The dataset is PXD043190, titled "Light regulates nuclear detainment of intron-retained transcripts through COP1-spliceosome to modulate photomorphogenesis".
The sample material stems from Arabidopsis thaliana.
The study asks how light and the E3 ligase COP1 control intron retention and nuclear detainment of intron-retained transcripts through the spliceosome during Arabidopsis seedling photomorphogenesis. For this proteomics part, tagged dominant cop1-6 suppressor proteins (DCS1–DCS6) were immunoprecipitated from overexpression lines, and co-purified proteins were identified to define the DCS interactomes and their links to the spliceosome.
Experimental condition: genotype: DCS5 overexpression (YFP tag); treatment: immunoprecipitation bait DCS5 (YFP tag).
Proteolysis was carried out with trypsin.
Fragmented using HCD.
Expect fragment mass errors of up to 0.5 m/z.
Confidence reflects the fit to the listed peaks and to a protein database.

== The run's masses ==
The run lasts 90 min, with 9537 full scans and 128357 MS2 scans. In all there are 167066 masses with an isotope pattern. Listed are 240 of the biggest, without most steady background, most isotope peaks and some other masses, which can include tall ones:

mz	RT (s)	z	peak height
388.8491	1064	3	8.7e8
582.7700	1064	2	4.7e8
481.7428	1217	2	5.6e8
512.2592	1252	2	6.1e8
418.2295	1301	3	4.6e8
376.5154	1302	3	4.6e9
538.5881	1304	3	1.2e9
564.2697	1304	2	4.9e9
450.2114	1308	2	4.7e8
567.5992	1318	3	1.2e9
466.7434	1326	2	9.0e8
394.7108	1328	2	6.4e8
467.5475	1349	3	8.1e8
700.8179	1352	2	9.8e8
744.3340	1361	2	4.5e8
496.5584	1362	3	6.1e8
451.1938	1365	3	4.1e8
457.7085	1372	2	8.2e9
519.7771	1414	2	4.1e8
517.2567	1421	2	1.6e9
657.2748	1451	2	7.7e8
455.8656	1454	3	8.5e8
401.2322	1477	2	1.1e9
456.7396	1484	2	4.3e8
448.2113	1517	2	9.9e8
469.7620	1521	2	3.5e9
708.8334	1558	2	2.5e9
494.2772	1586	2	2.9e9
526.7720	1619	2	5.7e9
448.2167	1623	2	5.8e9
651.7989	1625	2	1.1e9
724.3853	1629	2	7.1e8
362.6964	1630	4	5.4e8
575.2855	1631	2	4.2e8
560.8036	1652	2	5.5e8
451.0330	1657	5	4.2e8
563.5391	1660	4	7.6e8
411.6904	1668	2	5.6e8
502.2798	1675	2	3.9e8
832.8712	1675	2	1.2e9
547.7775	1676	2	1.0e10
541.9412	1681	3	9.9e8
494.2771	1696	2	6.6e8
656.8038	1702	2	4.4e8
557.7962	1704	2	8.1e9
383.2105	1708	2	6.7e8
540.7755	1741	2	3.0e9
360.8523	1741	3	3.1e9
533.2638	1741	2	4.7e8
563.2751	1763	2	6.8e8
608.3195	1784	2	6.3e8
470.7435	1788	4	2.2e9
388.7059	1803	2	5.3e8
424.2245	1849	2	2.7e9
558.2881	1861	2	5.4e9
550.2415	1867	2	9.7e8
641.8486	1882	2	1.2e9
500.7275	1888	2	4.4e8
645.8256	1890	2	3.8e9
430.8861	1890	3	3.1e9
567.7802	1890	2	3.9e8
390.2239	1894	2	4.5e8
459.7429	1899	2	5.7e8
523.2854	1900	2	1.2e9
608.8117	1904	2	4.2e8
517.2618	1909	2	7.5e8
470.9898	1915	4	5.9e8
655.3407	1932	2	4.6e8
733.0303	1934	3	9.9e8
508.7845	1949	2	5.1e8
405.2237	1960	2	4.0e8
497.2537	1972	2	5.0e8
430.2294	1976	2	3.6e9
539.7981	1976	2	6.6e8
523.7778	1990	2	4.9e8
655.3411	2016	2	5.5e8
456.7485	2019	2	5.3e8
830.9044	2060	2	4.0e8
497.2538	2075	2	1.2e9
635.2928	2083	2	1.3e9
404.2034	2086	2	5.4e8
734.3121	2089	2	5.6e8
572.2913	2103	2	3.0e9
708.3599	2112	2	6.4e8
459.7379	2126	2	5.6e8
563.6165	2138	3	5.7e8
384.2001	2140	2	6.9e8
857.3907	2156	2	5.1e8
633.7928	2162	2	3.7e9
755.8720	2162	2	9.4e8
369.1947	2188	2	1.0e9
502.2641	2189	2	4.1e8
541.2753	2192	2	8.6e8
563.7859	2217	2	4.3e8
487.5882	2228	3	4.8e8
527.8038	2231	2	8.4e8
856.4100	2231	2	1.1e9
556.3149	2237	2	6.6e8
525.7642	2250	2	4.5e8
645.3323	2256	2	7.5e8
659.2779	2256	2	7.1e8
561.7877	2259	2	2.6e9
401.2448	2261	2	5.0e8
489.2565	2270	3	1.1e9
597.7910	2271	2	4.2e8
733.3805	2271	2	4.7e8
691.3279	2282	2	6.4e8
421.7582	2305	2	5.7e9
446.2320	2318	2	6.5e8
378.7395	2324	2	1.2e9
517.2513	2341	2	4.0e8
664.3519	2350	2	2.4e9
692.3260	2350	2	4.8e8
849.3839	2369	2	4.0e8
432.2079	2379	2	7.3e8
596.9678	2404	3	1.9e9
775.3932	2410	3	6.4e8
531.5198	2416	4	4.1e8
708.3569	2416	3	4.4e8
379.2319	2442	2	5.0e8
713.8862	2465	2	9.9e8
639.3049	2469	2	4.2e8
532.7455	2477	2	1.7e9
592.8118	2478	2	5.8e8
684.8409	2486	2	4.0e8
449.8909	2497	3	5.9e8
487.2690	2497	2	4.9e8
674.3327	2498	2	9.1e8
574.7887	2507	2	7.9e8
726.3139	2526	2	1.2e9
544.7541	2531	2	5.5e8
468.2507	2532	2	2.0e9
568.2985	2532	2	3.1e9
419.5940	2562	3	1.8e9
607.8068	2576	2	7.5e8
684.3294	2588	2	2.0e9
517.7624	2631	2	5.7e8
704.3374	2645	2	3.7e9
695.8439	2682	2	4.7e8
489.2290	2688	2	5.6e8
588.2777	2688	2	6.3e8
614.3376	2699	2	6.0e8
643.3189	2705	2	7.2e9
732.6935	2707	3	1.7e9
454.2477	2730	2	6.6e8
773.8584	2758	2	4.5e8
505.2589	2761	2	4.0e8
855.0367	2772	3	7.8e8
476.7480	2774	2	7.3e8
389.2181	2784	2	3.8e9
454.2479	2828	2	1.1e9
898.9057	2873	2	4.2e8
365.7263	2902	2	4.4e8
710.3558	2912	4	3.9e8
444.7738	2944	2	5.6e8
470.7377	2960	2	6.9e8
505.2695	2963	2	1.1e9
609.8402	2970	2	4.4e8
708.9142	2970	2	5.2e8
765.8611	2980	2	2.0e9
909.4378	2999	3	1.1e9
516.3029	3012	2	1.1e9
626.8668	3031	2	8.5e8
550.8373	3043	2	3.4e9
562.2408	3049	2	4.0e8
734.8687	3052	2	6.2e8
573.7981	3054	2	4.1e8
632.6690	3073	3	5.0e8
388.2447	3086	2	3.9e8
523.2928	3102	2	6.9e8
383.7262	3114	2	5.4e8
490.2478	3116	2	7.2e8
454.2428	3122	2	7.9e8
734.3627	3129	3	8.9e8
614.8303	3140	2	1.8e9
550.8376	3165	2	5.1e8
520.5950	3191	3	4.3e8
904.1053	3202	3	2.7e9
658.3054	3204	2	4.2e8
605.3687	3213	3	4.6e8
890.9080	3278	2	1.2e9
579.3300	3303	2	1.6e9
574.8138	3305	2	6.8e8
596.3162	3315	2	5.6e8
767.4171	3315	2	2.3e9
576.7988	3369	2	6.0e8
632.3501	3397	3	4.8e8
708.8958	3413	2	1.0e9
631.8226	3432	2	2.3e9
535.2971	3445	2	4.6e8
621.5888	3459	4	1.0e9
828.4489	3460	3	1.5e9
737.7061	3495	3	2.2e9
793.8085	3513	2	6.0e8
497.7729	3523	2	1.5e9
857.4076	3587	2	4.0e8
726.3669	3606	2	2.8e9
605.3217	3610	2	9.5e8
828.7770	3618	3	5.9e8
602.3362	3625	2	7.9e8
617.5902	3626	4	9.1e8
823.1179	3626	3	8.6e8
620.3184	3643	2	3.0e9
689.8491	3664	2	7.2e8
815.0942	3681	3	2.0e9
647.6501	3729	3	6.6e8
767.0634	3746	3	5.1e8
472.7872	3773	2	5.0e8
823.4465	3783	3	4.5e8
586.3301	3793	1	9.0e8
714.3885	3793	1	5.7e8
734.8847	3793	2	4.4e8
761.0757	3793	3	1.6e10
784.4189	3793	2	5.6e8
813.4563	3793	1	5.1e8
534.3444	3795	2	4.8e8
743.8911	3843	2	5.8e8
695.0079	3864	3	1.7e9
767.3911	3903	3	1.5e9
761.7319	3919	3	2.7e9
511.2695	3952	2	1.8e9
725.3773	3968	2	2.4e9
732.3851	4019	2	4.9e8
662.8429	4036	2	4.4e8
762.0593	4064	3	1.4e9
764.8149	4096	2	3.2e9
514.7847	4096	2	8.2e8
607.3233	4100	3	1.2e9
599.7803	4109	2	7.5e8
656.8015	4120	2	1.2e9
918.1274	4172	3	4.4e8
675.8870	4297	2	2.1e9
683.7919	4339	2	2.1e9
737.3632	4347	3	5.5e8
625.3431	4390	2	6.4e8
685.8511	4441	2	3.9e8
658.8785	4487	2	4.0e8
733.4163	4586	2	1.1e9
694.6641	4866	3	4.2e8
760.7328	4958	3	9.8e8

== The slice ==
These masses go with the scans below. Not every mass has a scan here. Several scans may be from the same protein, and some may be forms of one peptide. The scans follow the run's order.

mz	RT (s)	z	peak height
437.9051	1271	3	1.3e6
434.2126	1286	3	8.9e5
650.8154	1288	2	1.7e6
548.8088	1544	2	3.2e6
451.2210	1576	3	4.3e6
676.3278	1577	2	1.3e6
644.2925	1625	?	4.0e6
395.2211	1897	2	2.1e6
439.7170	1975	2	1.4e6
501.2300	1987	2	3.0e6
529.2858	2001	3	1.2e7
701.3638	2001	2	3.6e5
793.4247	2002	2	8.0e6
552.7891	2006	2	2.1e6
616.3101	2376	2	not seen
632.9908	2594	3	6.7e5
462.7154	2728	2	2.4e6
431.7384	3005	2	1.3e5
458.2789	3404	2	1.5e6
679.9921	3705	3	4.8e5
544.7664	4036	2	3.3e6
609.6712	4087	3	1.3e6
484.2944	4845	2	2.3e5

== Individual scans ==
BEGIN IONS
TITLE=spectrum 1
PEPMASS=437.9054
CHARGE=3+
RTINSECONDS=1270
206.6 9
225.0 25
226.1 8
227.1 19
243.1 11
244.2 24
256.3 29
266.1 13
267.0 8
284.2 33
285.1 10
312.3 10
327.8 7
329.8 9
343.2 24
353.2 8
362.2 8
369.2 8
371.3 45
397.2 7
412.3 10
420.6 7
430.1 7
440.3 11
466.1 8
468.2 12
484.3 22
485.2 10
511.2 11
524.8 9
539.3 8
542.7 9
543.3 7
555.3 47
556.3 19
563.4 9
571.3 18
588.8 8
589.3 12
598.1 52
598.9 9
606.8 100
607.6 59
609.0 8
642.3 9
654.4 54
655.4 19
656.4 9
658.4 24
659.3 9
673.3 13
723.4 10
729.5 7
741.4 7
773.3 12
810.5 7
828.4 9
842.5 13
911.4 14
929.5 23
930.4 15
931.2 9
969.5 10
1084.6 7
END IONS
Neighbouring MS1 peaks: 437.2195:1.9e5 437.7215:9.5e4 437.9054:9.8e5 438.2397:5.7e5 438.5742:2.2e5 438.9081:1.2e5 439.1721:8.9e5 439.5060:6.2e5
Annotation: 606.8 (y(11)^2), 654.4 (b(6)), 598.1 (y(11)-18^2), 371.3 (y(3)), 284.2 (y(2)), 343.2 (b(3)), 658.4 (y(6)), 484.3 (y(4)), 655.4 (b(6) M+1), 571.3 (y(5)), 773.3 (y(7)), 440.3 (b(4)), 969.5 (y(9)), 412.3 (a(4)), 329.8 (y(6)^2), 828.4 (b(8)), 563.4 (y(10)^2), 659.3 (y(6) M+1), 539.3 (b(5)), 362.2 (b(7)-18^2), 353.2 (y(3)-18), 741.4 (b(7)), 810.5 (b(8)-18), 327.8 (b(6)^2)
Ranking:
1. VSRPVDSSLSHK | 99%

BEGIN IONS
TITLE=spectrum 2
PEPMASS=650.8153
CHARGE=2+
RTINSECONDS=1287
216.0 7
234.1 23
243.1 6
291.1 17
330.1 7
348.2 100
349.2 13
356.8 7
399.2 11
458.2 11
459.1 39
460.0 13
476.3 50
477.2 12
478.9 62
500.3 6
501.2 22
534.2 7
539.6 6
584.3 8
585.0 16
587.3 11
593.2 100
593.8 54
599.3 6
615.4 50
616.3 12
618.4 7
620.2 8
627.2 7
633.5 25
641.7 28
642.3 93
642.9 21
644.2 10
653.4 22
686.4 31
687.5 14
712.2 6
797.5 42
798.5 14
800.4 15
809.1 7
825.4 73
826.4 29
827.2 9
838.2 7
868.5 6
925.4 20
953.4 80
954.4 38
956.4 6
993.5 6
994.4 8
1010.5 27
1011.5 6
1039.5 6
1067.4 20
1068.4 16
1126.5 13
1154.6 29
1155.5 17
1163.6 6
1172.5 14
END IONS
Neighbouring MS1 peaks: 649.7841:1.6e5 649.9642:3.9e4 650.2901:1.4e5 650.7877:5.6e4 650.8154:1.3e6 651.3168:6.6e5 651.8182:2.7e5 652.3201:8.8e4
Annotation: 348.2 (y(4)), 593.2 (y(11)^2), 953.4 (b(8)), 825.4 (b(7)), 478.9 (y(9)^2), 615.4 (b(5)), 476.3 (y(5)), 954.4 (b(8) M+1), 686.4 (y(7)), 826.4 (b(7) M+1), 1154.6 (b(11)), 641.7 (precursor-18^2), 1010.5 (b(9)), 234.1 (y(2)), 501.2 (b(4)), 1067.4 (b(10)), 291.1 (y(3)), 1155.5 (b(11) M+1), 1068.4 (b(10) M+1), 800.4 (y(8)), 687.5 (y(7) M+1), 1126.5 (a(11)), 616.3 (b(5) M+1), 477.2 (y(5) M+1), 458.2 (y(5)-18), 587.3 (a(5)), 330.1 (y(4)-18), 356.8 (b(6)^2), 993.5 (b(9)-17), 712.2 (b(6)), 1039.5 (a(10)), 1011.5 (b(9) M+1)
Ranking:
1. DNDRNPIQGGSK | 99%

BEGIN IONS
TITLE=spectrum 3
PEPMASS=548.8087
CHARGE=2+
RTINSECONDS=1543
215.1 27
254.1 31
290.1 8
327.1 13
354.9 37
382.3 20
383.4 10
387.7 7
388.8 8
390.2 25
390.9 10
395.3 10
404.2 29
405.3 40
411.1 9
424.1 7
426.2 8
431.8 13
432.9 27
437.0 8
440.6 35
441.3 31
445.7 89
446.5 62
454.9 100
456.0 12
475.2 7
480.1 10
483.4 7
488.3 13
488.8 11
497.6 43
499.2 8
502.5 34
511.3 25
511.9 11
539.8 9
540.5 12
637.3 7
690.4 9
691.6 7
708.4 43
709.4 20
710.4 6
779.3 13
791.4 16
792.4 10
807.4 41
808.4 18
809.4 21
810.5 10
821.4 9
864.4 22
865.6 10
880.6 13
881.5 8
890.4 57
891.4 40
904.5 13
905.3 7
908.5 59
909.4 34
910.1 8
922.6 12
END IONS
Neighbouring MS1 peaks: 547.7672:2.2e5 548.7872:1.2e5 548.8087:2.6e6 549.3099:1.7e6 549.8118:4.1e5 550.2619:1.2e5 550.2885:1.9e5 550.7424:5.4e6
Annotation: 454.9 (b(9)^2), 908.5 (b(9)), 708.4 (b(7)), 807.4 (b(8)), 354.9 (b(7)^2), 909.4 (b(9) M+1), 254.1 (b(2)), 709.4 (b(7) M+1), 382.3 (b(3)), 808.4 (b(8) M+1), 539.8 (precursor-18^2), 690.4 (b(7)-18), 290.1 (y(3))
Ranking:
1. RPKPGGDVTIG | 99%

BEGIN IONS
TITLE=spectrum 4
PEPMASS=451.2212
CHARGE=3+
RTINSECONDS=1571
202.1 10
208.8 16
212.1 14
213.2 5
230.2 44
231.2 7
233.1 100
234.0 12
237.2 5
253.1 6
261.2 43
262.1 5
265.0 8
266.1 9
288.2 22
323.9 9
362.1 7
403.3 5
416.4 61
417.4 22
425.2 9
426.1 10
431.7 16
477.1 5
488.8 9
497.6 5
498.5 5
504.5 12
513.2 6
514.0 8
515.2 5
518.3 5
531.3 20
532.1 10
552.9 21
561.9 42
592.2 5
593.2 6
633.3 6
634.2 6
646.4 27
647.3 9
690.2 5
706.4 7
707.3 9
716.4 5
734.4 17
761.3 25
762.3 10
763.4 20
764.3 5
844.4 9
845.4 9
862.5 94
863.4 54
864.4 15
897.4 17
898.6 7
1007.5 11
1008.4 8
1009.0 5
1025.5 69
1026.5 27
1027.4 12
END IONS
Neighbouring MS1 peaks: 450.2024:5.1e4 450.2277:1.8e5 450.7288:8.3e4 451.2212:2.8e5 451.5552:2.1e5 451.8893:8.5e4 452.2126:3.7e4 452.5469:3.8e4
Annotation: 862.5 (y(7)), 1025.5 (y(8)), 416.4 (y(3)), 863.4 (y(7) M+1), 230.2 (b(2)), 561.9 (y(9)^2), 646.4 (y(5)), 1026.5 (y(8) M+1), 761.3 (y(6)), 417.4 (y(3) M+1), 552.9 (y(9)-18^2), 531.3 (y(4)), 208.8 (y(3)^2), 431.7 (y(7)^2), 212.1 (b(2)-18), 504.5 (y(8)-18^2), 202.1 (a(2)), 762.3 (y(6) M+1), 647.3 (y(5) M+1), 323.9 (y(5)^2), 706.4 (b(6))
Ranking:
1. TQPYTDDDIRK | 99%

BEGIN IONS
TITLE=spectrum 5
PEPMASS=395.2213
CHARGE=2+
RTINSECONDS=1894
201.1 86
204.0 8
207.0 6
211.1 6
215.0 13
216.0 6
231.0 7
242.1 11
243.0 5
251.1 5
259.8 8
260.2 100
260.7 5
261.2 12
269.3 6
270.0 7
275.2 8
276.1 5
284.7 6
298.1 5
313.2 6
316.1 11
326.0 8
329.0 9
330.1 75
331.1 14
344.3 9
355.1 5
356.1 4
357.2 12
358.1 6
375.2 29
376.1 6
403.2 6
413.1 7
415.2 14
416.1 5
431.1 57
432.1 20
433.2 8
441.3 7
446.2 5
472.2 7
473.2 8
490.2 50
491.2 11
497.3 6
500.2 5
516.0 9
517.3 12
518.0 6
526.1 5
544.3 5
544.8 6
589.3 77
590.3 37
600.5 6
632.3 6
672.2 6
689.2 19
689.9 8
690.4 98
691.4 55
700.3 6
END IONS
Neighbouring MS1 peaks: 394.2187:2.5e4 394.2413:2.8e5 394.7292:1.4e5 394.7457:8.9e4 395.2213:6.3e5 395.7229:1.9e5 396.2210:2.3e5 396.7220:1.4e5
Annotation: 260.2 (y(2)), 690.4 (y(6)), 201.1 (b(2)), 589.3 (y(5)), 691.4 (y(6) M+1), 490.2 (y(4)), 590.3 (y(5) M+1), 375.2 (y(3)), 415.2 (b(4)), 357.2 (y(3)-18), 491.2 (y(4) M+1), 242.1 (y(2)-18), 473.2 (y(4)-17), 472.2 (y(4)-18), 376.1 (y(3) M+1), 416.1 (b(4) M+1)
Ranking:
1. VTVDDIK | 98%

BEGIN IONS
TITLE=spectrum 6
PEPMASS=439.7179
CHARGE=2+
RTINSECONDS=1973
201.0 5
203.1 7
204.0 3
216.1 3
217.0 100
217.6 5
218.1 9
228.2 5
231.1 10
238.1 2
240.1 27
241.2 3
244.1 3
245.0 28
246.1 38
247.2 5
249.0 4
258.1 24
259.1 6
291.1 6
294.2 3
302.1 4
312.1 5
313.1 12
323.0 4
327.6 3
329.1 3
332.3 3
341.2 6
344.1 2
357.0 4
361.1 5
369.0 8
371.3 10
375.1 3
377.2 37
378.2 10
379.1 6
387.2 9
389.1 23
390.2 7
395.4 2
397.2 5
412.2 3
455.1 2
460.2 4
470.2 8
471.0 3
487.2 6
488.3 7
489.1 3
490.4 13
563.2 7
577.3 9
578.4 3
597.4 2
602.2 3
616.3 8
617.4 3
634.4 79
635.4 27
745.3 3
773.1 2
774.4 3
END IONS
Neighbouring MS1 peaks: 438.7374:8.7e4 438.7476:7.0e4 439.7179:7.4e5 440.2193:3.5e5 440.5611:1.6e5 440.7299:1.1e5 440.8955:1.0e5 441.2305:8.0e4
Annotation: 217.0 (a(2)), 634.4 (y(6)), 246.1 (y(2)), 377.2 (y(3)), 245.0 (b(2)), 635.4 (y(6) M+1), 389.1 (b(4)), 490.4 (y(4)), 378.2 (y(3) M+1), 577.3 (y(5)), 616.3 (y(6)-18), 390.2 (b(4) M+1), 228.2 (y(2)-18), 302.1 (b(3)), 578.4 (y(5) M+1)
Ranking:
1. DEGSIMVK | 99%

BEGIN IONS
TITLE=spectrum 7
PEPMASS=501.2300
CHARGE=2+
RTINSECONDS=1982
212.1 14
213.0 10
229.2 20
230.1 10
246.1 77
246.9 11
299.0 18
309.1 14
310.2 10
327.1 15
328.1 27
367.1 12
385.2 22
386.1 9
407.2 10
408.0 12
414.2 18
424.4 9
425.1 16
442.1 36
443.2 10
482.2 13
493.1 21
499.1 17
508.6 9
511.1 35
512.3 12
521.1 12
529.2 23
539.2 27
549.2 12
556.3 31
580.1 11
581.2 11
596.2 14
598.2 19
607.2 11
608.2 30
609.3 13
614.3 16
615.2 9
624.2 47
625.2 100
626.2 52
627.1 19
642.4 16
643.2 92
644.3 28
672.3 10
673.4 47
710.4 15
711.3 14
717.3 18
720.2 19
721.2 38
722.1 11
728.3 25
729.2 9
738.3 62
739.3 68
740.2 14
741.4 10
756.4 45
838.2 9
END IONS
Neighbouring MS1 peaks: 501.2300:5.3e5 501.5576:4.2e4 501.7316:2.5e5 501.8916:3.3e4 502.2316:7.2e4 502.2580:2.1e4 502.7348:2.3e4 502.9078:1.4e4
Annotation: 625.2 (b(7)-18), 643.2 (b(7)), 246.1 (y(2)), 739.3 (b(8)-17), 738.3 (b(8)-18), 626.2 (b(7)-18 M+1), 756.4 (b(8)), 442.1 (b(4)), 556.3 (b(6)), 644.3 (b(7) M+1), 414.2 (a(4)), 299.0 (a(3)), 499.1 (b(5)), 425.1 (b(4)-17), 327.1 (b(3)), 212.1 (b(2)), 740.2 (b(8)-17 M+1), 309.1 (b(3)-18), 443.2 (b(4) M+1)
Ranking:
1. NPDDGGSIVQ | 99%

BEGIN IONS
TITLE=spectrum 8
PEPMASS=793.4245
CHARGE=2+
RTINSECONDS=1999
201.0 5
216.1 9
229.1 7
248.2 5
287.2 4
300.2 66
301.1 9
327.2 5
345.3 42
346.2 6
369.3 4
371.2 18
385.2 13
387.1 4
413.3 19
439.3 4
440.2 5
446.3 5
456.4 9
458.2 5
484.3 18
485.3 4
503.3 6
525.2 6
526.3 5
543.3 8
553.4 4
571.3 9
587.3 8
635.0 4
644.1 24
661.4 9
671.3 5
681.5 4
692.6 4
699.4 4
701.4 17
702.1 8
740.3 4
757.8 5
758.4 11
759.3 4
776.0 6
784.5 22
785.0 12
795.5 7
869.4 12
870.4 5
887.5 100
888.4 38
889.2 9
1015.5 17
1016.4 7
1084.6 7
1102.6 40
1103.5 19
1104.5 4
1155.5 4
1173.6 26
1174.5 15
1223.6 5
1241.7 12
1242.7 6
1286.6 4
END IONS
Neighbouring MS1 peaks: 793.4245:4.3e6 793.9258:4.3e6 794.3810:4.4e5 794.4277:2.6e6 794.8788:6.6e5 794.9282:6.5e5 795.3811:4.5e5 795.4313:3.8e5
Annotation: 887.5 (y(9)), 300.2 (b(3)), 345.3 (y(3)), 1102.6 (y(11)), 888.4 (y(9) M+1), 1173.6 (y(12)), 644.1 (y(13)^2), 784.5 (precursor-18^2), 1103.5 (y(11) M+1), 413.3 (b(4)), 484.3 (b(5)), 701.4 (y(14)^2), 1015.5 (y(10)), 1174.5 (y(12) M+1), 385.2 (a(4)), 869.4 (y(9)-18), 1241.7 (b(13)), 456.4 (a(5)), 661.4 (y(7)), 571.3 (b(6)), 587.3 (y(6)-17 or y(12)^2), 1016.4 (y(10) M+1), 1084.6 (y(11)-18), 503.3 (y(5)), 1242.7 (b(13) M+1), 671.3 (a(7)), 1223.6 (b(13)-18), 248.2 (y(2)), 446.3 (y(4)), 327.2 (y(3)-18), 699.4 (b(7)), 1286.6 (y(13)), 553.4 (b(6)-18), 681.5 (b(7)-18)
Ranking:
1. ALDLASKPEGTGTPTK | 99%

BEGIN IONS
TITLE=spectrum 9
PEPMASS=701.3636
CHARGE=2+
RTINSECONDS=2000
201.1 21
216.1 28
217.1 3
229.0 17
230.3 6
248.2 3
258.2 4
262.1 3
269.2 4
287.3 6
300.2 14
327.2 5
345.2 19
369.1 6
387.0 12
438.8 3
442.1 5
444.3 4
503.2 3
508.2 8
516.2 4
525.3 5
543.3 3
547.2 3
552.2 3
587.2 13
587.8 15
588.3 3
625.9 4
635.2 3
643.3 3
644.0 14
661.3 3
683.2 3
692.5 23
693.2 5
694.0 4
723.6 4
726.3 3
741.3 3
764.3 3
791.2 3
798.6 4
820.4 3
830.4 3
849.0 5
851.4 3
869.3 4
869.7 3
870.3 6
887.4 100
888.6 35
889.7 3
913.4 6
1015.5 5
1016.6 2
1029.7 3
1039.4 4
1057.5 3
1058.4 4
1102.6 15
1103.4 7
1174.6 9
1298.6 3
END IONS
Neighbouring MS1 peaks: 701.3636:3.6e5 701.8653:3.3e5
Compared with scan 8, this peptide measures about 184.12 Da lighter. The two peak together, so the shorter may have broken off the longer in the ion source. The peaks in common include that scan's y(2), y(3), y(5), y(7), y(9), y(10), y(11) and y(13)^2. Shifted by that mass: that scan's b(4) to 229.0 (b(2) here), b(5) to 300.2 (b(3) here), b(6) to 387.0 (b(4) here), b(13) to 1057.5 (b(11) here).
Annotation: 887.4 (y(9)), 888.6 (y(9) M+1), 692.5 (precursor-18^2), 201.1 (a(2)), 345.2 (y(3)), 229.0 (b(2)), 1102.6 (y(11)), 587.8 (y(12)^2), 300.2 (b(3)), 644.0 (y(13)^2), 387.0 (b(4)), 508.2 (y(10)^2), 1103.4 (y(11) M+1), 369.1 (b(4)-18), 327.2 (y(3)-18), 1015.5 (y(10)), 444.3 (y(9)^2), 1039.4 (b(11)-18), 741.3 (b(7)), 643.3 (y(7)-18), 503.2 (y(5)), 248.2 (y(2)), 661.3 (y(7)), 1057.5 (b(11)), 1016.6 (y(10) M+1)
Ranking:
1. DLASKPEGTGTPTK | 99%

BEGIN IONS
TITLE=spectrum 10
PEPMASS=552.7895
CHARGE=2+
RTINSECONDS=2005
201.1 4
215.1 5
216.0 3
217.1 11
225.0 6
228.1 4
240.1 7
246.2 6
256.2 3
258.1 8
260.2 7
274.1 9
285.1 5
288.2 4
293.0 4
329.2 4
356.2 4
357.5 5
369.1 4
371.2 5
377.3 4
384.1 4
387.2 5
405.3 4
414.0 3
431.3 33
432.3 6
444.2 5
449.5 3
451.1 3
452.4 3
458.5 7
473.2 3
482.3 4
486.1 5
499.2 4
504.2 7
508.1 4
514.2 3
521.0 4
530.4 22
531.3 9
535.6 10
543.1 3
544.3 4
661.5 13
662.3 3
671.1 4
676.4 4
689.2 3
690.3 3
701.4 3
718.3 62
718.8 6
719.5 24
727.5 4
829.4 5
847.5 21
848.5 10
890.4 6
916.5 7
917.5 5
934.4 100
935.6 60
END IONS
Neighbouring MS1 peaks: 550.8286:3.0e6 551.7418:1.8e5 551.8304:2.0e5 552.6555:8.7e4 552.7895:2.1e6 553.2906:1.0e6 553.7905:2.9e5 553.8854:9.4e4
Annotation: 934.4 (y(9)), 718.3 (y(7)), 935.6 (y(9) M+1), 431.3 (y(4)), 530.4 (y(5)), 847.5 (y(8)), 661.5 (y(6)), 848.5 (y(8) M+1), 531.3 (y(5) M+1), 258.1 (b(3)), 240.1 (b(3)-18), 916.5 (y(9)-18), 246.2 (y(2)), 432.3 (y(4) M+1), 444.2 (b(5)), 829.4 (y(8)-18), 387.2 (b(4)), 369.1 (b(4)-18), 356.2 (y(3)-18), 701.4 (y(7)-17), 662.3 (y(6) M+1)
Ranking:
1. AVSEGMVGQVK | 99%

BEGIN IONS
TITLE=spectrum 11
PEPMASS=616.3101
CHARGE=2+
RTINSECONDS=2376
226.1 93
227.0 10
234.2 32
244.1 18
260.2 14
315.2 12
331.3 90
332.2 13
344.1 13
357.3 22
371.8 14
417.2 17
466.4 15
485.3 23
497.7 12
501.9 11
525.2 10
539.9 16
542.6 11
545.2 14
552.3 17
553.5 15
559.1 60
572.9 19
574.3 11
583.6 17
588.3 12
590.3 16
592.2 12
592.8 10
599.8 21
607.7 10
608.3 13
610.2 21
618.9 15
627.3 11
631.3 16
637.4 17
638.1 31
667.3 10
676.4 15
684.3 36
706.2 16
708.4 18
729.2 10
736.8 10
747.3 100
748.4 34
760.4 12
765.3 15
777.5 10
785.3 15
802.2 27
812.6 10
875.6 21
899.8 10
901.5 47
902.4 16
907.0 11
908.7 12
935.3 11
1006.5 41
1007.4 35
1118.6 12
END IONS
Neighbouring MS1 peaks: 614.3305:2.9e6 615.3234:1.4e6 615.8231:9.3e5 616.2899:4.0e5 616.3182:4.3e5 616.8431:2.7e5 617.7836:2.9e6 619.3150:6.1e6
Annotation: 747.3 (y(7)), 226.1 (b(2)), 331.3 (y(3)), 901.5 (b(8)), 1006.5 (y(9)), 748.4 (y(7) M+1), 234.2 (y(2)), 485.3 (b(4)), 357.3 (b(3)), 875.6 (y(8)), 902.4 (b(8) M+1)
Ranking:
1. PQMKPGFDPSK | 99%

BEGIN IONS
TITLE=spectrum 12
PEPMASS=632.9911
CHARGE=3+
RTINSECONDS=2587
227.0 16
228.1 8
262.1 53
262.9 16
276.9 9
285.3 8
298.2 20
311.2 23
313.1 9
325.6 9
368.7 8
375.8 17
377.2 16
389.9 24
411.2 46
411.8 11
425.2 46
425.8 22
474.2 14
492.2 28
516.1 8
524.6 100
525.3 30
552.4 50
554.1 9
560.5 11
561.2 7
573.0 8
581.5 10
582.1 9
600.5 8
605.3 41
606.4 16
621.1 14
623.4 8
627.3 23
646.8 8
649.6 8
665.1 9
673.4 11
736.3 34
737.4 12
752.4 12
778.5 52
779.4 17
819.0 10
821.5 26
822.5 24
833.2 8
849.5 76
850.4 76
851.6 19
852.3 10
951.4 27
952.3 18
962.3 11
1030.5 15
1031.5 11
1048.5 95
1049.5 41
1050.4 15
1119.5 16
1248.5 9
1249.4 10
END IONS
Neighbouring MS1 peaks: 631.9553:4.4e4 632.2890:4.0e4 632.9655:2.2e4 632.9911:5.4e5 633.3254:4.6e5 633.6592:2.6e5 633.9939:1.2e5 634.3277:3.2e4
Annotation: 524.6 (b(10)^2 or y(9)^2), 1048.5 (y(9)), 850.4 (y(7)), 849.5 (b(8)), 262.1 (y(2)), 778.5 (b(7)), 552.4 (b(5)), 425.2 (b(8)^2), 605.3 (y(5)), 1049.5 (y(9) M+1), 736.3 (y(6)), 492.2 (y(4)), 951.4 (y(8)), 389.9 (b(7)^2), 851.6 (y(7) M+1), 952.3 (y(8) M+1), 779.4 (b(7) M+1), 377.2 (y(3)), 1119.5 (y(10)), 606.4 (y(5) M+1), 1030.5 (y(9)-18 or b(10)-17), 474.2 (y(4)-18 or b(9)^2), 737.4 (y(6) M+1), 560.5 (y(10)^2), 673.4 (y(12)^2), 581.5 (b(11)^2), 1248.5 (y(11)), 276.9 (b(5)^2), 285.3 (b(2)), 368.7 (y(6)^2), 646.8 (b(12)^2), 649.6 (b(6)), 833.2 (y(7)-17)
Ranking:
1. RKPGLPEAPTNMLDDSR | 99%

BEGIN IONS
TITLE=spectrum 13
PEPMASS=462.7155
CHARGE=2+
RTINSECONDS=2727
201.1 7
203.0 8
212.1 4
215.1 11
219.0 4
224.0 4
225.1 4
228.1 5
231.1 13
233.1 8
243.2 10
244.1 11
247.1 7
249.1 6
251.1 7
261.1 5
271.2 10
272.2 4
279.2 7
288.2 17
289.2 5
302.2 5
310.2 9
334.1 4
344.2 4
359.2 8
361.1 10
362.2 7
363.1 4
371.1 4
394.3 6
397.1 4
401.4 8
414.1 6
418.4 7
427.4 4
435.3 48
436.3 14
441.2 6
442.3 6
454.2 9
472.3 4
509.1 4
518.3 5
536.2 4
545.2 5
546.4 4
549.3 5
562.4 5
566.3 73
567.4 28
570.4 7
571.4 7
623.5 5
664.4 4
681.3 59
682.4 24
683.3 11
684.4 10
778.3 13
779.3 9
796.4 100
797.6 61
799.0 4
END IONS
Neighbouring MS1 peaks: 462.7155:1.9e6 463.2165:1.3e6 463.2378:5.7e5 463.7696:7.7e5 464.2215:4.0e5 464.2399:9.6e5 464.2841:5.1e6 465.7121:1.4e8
Annotation: 796.4 (y(6)), 566.3 (y(4)), 797.6 (y(6) M+1), 681.3 (y(5)), 435.3 (y(3)), 567.4 (y(4) M+1), 682.4 (y(5) M+1), 288.2 (y(2)), 436.3 (y(3) M+1), 778.3 (y(6)-18), 244.1 (b(3)), 271.2 (y(2)-17), 359.2 (b(4)), 549.3 (y(4)-17)
Ranking:
1. GADDMFIR | 99%

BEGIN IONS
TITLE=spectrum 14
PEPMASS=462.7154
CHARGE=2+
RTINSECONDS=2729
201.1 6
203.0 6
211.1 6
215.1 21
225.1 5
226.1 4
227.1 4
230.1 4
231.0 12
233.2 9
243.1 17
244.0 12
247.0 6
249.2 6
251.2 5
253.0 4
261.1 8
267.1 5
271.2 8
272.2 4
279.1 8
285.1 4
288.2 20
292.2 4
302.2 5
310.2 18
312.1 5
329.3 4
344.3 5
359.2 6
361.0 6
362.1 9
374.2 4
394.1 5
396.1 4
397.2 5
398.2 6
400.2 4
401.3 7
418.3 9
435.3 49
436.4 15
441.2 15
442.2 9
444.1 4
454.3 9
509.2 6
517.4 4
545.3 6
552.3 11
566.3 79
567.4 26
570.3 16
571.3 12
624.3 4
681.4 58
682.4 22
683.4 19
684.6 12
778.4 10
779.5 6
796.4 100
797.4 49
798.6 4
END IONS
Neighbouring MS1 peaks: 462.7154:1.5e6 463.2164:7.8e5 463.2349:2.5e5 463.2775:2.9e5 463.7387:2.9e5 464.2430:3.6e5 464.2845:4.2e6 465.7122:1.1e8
The same precursor as scan 13 and at about the same time. Shared peaks include scan 13's b(4), y(2), y(3), y(4), y(5) and y(6).
Annotation: 796.4 (y(6)), 566.3 (y(4)), 681.4 (y(5)), 435.3 (y(3)), 797.4 (y(6) M+1), 567.4 (y(4) M+1), 682.4 (y(5) M+1), 288.2 (y(2)), 436.4 (y(3) M+1), 778.4 (y(6)-18), 418.3 (y(3)-17), 271.2 (y(2)-17), 779.5 (y(6)-18 M+1), 359.2 (b(4))
Ranking:
1. GADDMFIR | 99%

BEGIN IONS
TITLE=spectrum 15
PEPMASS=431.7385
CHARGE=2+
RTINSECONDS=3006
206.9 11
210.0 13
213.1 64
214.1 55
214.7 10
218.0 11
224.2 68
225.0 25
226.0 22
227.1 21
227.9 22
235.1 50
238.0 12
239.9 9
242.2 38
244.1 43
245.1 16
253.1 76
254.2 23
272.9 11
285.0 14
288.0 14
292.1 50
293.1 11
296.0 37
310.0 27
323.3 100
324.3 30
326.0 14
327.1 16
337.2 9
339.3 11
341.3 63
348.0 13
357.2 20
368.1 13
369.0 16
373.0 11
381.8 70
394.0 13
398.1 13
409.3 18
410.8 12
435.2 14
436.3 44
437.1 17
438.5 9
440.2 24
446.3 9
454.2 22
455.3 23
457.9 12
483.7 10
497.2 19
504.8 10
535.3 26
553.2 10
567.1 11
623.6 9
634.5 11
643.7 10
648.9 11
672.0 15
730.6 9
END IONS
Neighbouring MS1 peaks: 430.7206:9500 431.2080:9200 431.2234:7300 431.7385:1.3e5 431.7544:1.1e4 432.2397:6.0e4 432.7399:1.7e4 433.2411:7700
Annotation: 323.3 (b(3)-18), 253.1 (y(2)), 224.2 (b(2)-18), 341.3 (b(3)), 436.3 (b(4)-18), 242.2 (b(2)), 310.0 (y(3)), 535.3 (b(5)-18), 454.2 (b(4)), 409.3 (y(4)), 437.1 (b(4)-18 M+1)
Ranking:
1. QIVLVGSM[+15.9949] | 99%

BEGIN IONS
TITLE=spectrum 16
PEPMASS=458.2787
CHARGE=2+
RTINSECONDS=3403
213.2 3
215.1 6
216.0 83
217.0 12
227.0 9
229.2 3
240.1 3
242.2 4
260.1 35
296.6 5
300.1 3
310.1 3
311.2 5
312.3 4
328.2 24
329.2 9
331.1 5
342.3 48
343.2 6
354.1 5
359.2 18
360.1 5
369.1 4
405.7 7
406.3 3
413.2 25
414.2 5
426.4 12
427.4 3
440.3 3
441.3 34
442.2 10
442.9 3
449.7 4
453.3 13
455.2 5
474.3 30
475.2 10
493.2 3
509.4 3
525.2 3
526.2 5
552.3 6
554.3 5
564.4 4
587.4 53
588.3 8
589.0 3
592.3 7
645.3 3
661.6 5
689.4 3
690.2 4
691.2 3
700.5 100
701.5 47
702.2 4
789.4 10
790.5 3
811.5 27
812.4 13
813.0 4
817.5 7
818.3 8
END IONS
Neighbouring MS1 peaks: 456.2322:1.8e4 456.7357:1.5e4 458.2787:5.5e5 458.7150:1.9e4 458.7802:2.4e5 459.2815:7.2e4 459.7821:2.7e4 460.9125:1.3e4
Annotation: 700.5 (y(6)), 216.0 (b(2)), 587.4 (y(5)), 701.5 (y(6) M+1), 260.1 (y(2)), 474.3 (y(4)), 811.5 (y(7)-17), 359.2 (y(3)), 812.4 (y(7)-17 M+1), 475.2 (y(4) M+1), 588.3 (y(5) M+1), 360.1 (y(3) M+1), 311.2 (b(3)-18), 242.2 (y(2)-18)
Ranking:
1. SQLLDVLK | 99%

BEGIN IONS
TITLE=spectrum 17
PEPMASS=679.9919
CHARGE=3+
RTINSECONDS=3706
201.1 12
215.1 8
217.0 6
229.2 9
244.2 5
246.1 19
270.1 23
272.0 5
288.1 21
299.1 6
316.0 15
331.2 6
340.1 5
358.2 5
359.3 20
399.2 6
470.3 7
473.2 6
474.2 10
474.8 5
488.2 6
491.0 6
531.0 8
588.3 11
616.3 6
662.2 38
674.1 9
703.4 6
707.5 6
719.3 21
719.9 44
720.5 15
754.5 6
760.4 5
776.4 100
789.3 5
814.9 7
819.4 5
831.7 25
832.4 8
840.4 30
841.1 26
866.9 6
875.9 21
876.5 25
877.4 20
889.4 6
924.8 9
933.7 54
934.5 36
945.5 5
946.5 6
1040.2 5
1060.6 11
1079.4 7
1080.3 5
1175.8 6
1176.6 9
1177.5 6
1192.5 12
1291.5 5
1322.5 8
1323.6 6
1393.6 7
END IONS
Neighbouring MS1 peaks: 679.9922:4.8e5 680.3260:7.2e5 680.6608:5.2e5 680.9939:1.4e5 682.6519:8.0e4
Annotation: 933.7 (y(16)^2), 662.2 (y(11)^2), 840.4 (b(15)^2 or y(14)^2), 270.1 (b(3)-18), 719.3 (y(12)^2), 875.9 (y(15)^2), 288.1 (b(3)), 359.3 (y(3)), 246.1 (y(2)), 1060.6 (y(9)), 588.3 (y(10)^2), 474.2 (y(4)), 674.1 (precursor-18^3), 229.2 (y(2)-17), 832.4 (y(7)), 1322.5 (y(11)), 531.0 (y(9)^2), 470.3 (b(5)-18), 1323.6 (y(11) M+1), 473.2 (y(8)^2), 946.5 (b(17)^2), 866.9 (y(15)-18^2), 488.2 (b(5)), 945.5 (y(8))
Ranking:
1. ATDAEIDFDDLSRDDLVK | 99%

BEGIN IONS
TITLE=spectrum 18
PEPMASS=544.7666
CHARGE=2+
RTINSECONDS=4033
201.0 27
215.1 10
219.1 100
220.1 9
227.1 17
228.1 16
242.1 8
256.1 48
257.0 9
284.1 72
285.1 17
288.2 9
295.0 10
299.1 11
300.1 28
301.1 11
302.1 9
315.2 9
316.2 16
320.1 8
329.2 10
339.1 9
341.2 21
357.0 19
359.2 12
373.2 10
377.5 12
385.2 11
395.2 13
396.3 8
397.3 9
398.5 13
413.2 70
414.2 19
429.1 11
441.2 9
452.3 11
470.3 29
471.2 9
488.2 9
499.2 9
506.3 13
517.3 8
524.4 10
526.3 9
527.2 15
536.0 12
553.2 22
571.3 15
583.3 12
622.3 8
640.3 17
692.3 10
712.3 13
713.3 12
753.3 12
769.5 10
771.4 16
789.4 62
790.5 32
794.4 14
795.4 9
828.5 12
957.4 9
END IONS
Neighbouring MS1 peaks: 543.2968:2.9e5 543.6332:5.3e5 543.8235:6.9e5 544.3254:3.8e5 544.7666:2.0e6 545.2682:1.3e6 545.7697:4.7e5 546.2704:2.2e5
Annotation: 219.1 (y(2)), 789.4 (y(7)), 790.5 (y(7) M+1), 300.1 (b(3)), 506.3 (y(5)), 712.3 (b(6)), 359.2 (y(4)-18), 583.3 (b(5)), 536.0 (precursor-18^2), 692.3 (y(6)), 769.5 (b(7)), 957.4 (b(9)), 397.3 (b(4)), 320.1 (y(3))
Ranking:
1. GLEPWEGTSL | 99%

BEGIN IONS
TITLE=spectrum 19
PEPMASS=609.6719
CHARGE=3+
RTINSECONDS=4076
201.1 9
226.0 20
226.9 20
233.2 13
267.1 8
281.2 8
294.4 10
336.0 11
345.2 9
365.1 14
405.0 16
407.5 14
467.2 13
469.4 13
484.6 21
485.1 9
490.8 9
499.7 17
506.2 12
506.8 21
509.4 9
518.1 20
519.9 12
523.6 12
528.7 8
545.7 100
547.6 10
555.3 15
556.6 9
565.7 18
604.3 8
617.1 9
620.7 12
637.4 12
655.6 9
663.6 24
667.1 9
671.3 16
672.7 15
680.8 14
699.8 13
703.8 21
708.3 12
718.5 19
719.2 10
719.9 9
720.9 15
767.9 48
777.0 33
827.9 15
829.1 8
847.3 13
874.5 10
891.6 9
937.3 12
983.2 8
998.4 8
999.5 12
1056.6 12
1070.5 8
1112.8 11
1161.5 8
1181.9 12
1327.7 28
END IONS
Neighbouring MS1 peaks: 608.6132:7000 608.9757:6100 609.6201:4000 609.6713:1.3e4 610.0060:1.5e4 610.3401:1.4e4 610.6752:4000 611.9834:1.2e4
Annotation: no assignments
Ranking: unknown

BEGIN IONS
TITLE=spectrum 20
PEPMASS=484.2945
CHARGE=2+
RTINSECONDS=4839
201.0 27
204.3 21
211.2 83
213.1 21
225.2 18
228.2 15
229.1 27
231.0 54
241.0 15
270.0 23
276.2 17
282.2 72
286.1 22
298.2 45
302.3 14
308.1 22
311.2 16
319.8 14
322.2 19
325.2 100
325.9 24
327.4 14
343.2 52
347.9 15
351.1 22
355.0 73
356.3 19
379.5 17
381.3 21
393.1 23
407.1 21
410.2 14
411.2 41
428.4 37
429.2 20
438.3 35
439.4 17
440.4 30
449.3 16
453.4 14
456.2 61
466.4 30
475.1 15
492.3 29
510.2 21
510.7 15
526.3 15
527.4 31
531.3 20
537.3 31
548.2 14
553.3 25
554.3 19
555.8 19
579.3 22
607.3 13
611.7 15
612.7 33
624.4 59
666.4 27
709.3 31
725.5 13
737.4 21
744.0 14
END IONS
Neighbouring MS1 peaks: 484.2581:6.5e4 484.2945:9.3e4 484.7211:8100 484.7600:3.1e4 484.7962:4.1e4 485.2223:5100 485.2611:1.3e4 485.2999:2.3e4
Annotation: 325.2 (b(3)-18), 211.2 (b(2)-18), 456.2 (b(4)), 231.0 (y(2)), 343.2 (b(3)), 438.3 (b(4)-18), 229.1 (b(2)), 666.4 (b(6)), 201.0 (a(2)), 553.3 (b(5)), 213.1 (y(2)-18), 737.4 (b(7)), 302.3 (y(3))
Ranking:
1. EVNIPIAVL | 50%
2. EVNLPIAVL | 50%
These differ only by I and L, which have the same mass.

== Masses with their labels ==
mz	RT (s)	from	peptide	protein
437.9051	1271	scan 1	VSRPVDSSLSHK	hypothetical protein (A0A178W3A8)
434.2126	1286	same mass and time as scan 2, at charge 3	DNDRNPIQGGSK	PLDALPHA1
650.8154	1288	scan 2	DNDRNPIQGGSK	PLDALPHA1
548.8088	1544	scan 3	RPKPGGDVTIG	PLDALPHA1
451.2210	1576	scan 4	TQPYTDDDIRK	RuvB-like helicase (A0A7G2FL66)
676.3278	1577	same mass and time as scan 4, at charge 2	TQPYTDDDIRK	RuvB-like helicase (A0A7G2FL66)
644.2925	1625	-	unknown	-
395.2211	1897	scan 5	VTVDDIK	Dienelactone hydrolase domain-containing protein (A0A178VJ10)
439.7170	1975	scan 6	DEGSIMVK	At1g79990
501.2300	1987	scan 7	NPDDGGSIVQ	PLDALPHA1 (or a close relative)
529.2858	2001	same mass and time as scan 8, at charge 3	ALDLASKPEGTGTPTK	At2g37660
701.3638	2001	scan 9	DLASKPEGTGTPTK	At2g37660
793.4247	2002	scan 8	ALDLASKPEGTGTPTK	At2g37660
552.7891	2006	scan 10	AVSEGMVGQVK	RuvB-like helicase (A0A7G2FL66)
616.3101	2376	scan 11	PQMKPGFDPSK	At2g37660
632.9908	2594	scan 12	RKPGLPEAPTNMLDDSR	Transmembrane protein (A0A178VDT3)
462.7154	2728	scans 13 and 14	GADDMFIR	At1g79990
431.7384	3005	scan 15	QIVLVGSM[+15.9949]	At2g37660
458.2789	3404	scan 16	SQLLDVLK	Transmembrane protein (A0A178VDT3)
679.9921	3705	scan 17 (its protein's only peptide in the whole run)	ATDAEIDFDDLSRDDLVK	Mge1 (rests on one peptide)
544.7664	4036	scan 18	GLEPWEGTSL	OSCA3.1
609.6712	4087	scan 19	unknown	-
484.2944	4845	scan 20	EVNIPIAVL (I or L uncertain)	Dienelactone hydrolase domain-containing protein (A0A178VJ10)

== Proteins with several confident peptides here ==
- Scans 2, 3 and 7: 3 peptides of Phospholipase D alpha 1 (PLDALPHA1, Q38882). These scans cover residues 130-141, 245-255 and 312-321 of its 810 residues. 1 of the peptides could also come from a close relative.
- Scans 4 and 10: 2 peptides of RuvB-like helicase (AT9943_LOCUS23344, A0A7G2FL66). These scans cover residues 37-47 and 333-343 of its 570 residues.
- Scans 5 and 20: 2 peptides of Dienelactone hydrolase domain-containing protein (AXX17_At3g25100, A0A178VJ10). These scans cover residues 185-200 of its 271 residues.
- Scans 6, 13 and 14: 2 peptides of Coatomer subunit beta'-1 (At1g79990, Q9CAA0). These scans cover residues 75-82 and 291-298 of its 920 residues.
- Scans 8, 9, 11 and 15: 4 peptides of Uncharacterized protein At2g37660, chloroplastic (At2g37660, O80934). These scans cover residues 153-163, 199-206 and 297-312 of its 325 residues.
- Scans 12 and 16: 2 peptides of Transmembrane protein (AXX17_At3g50660, A0A178VDT3). These scans cover residues 121-128 and 136-152 of its 201 residues.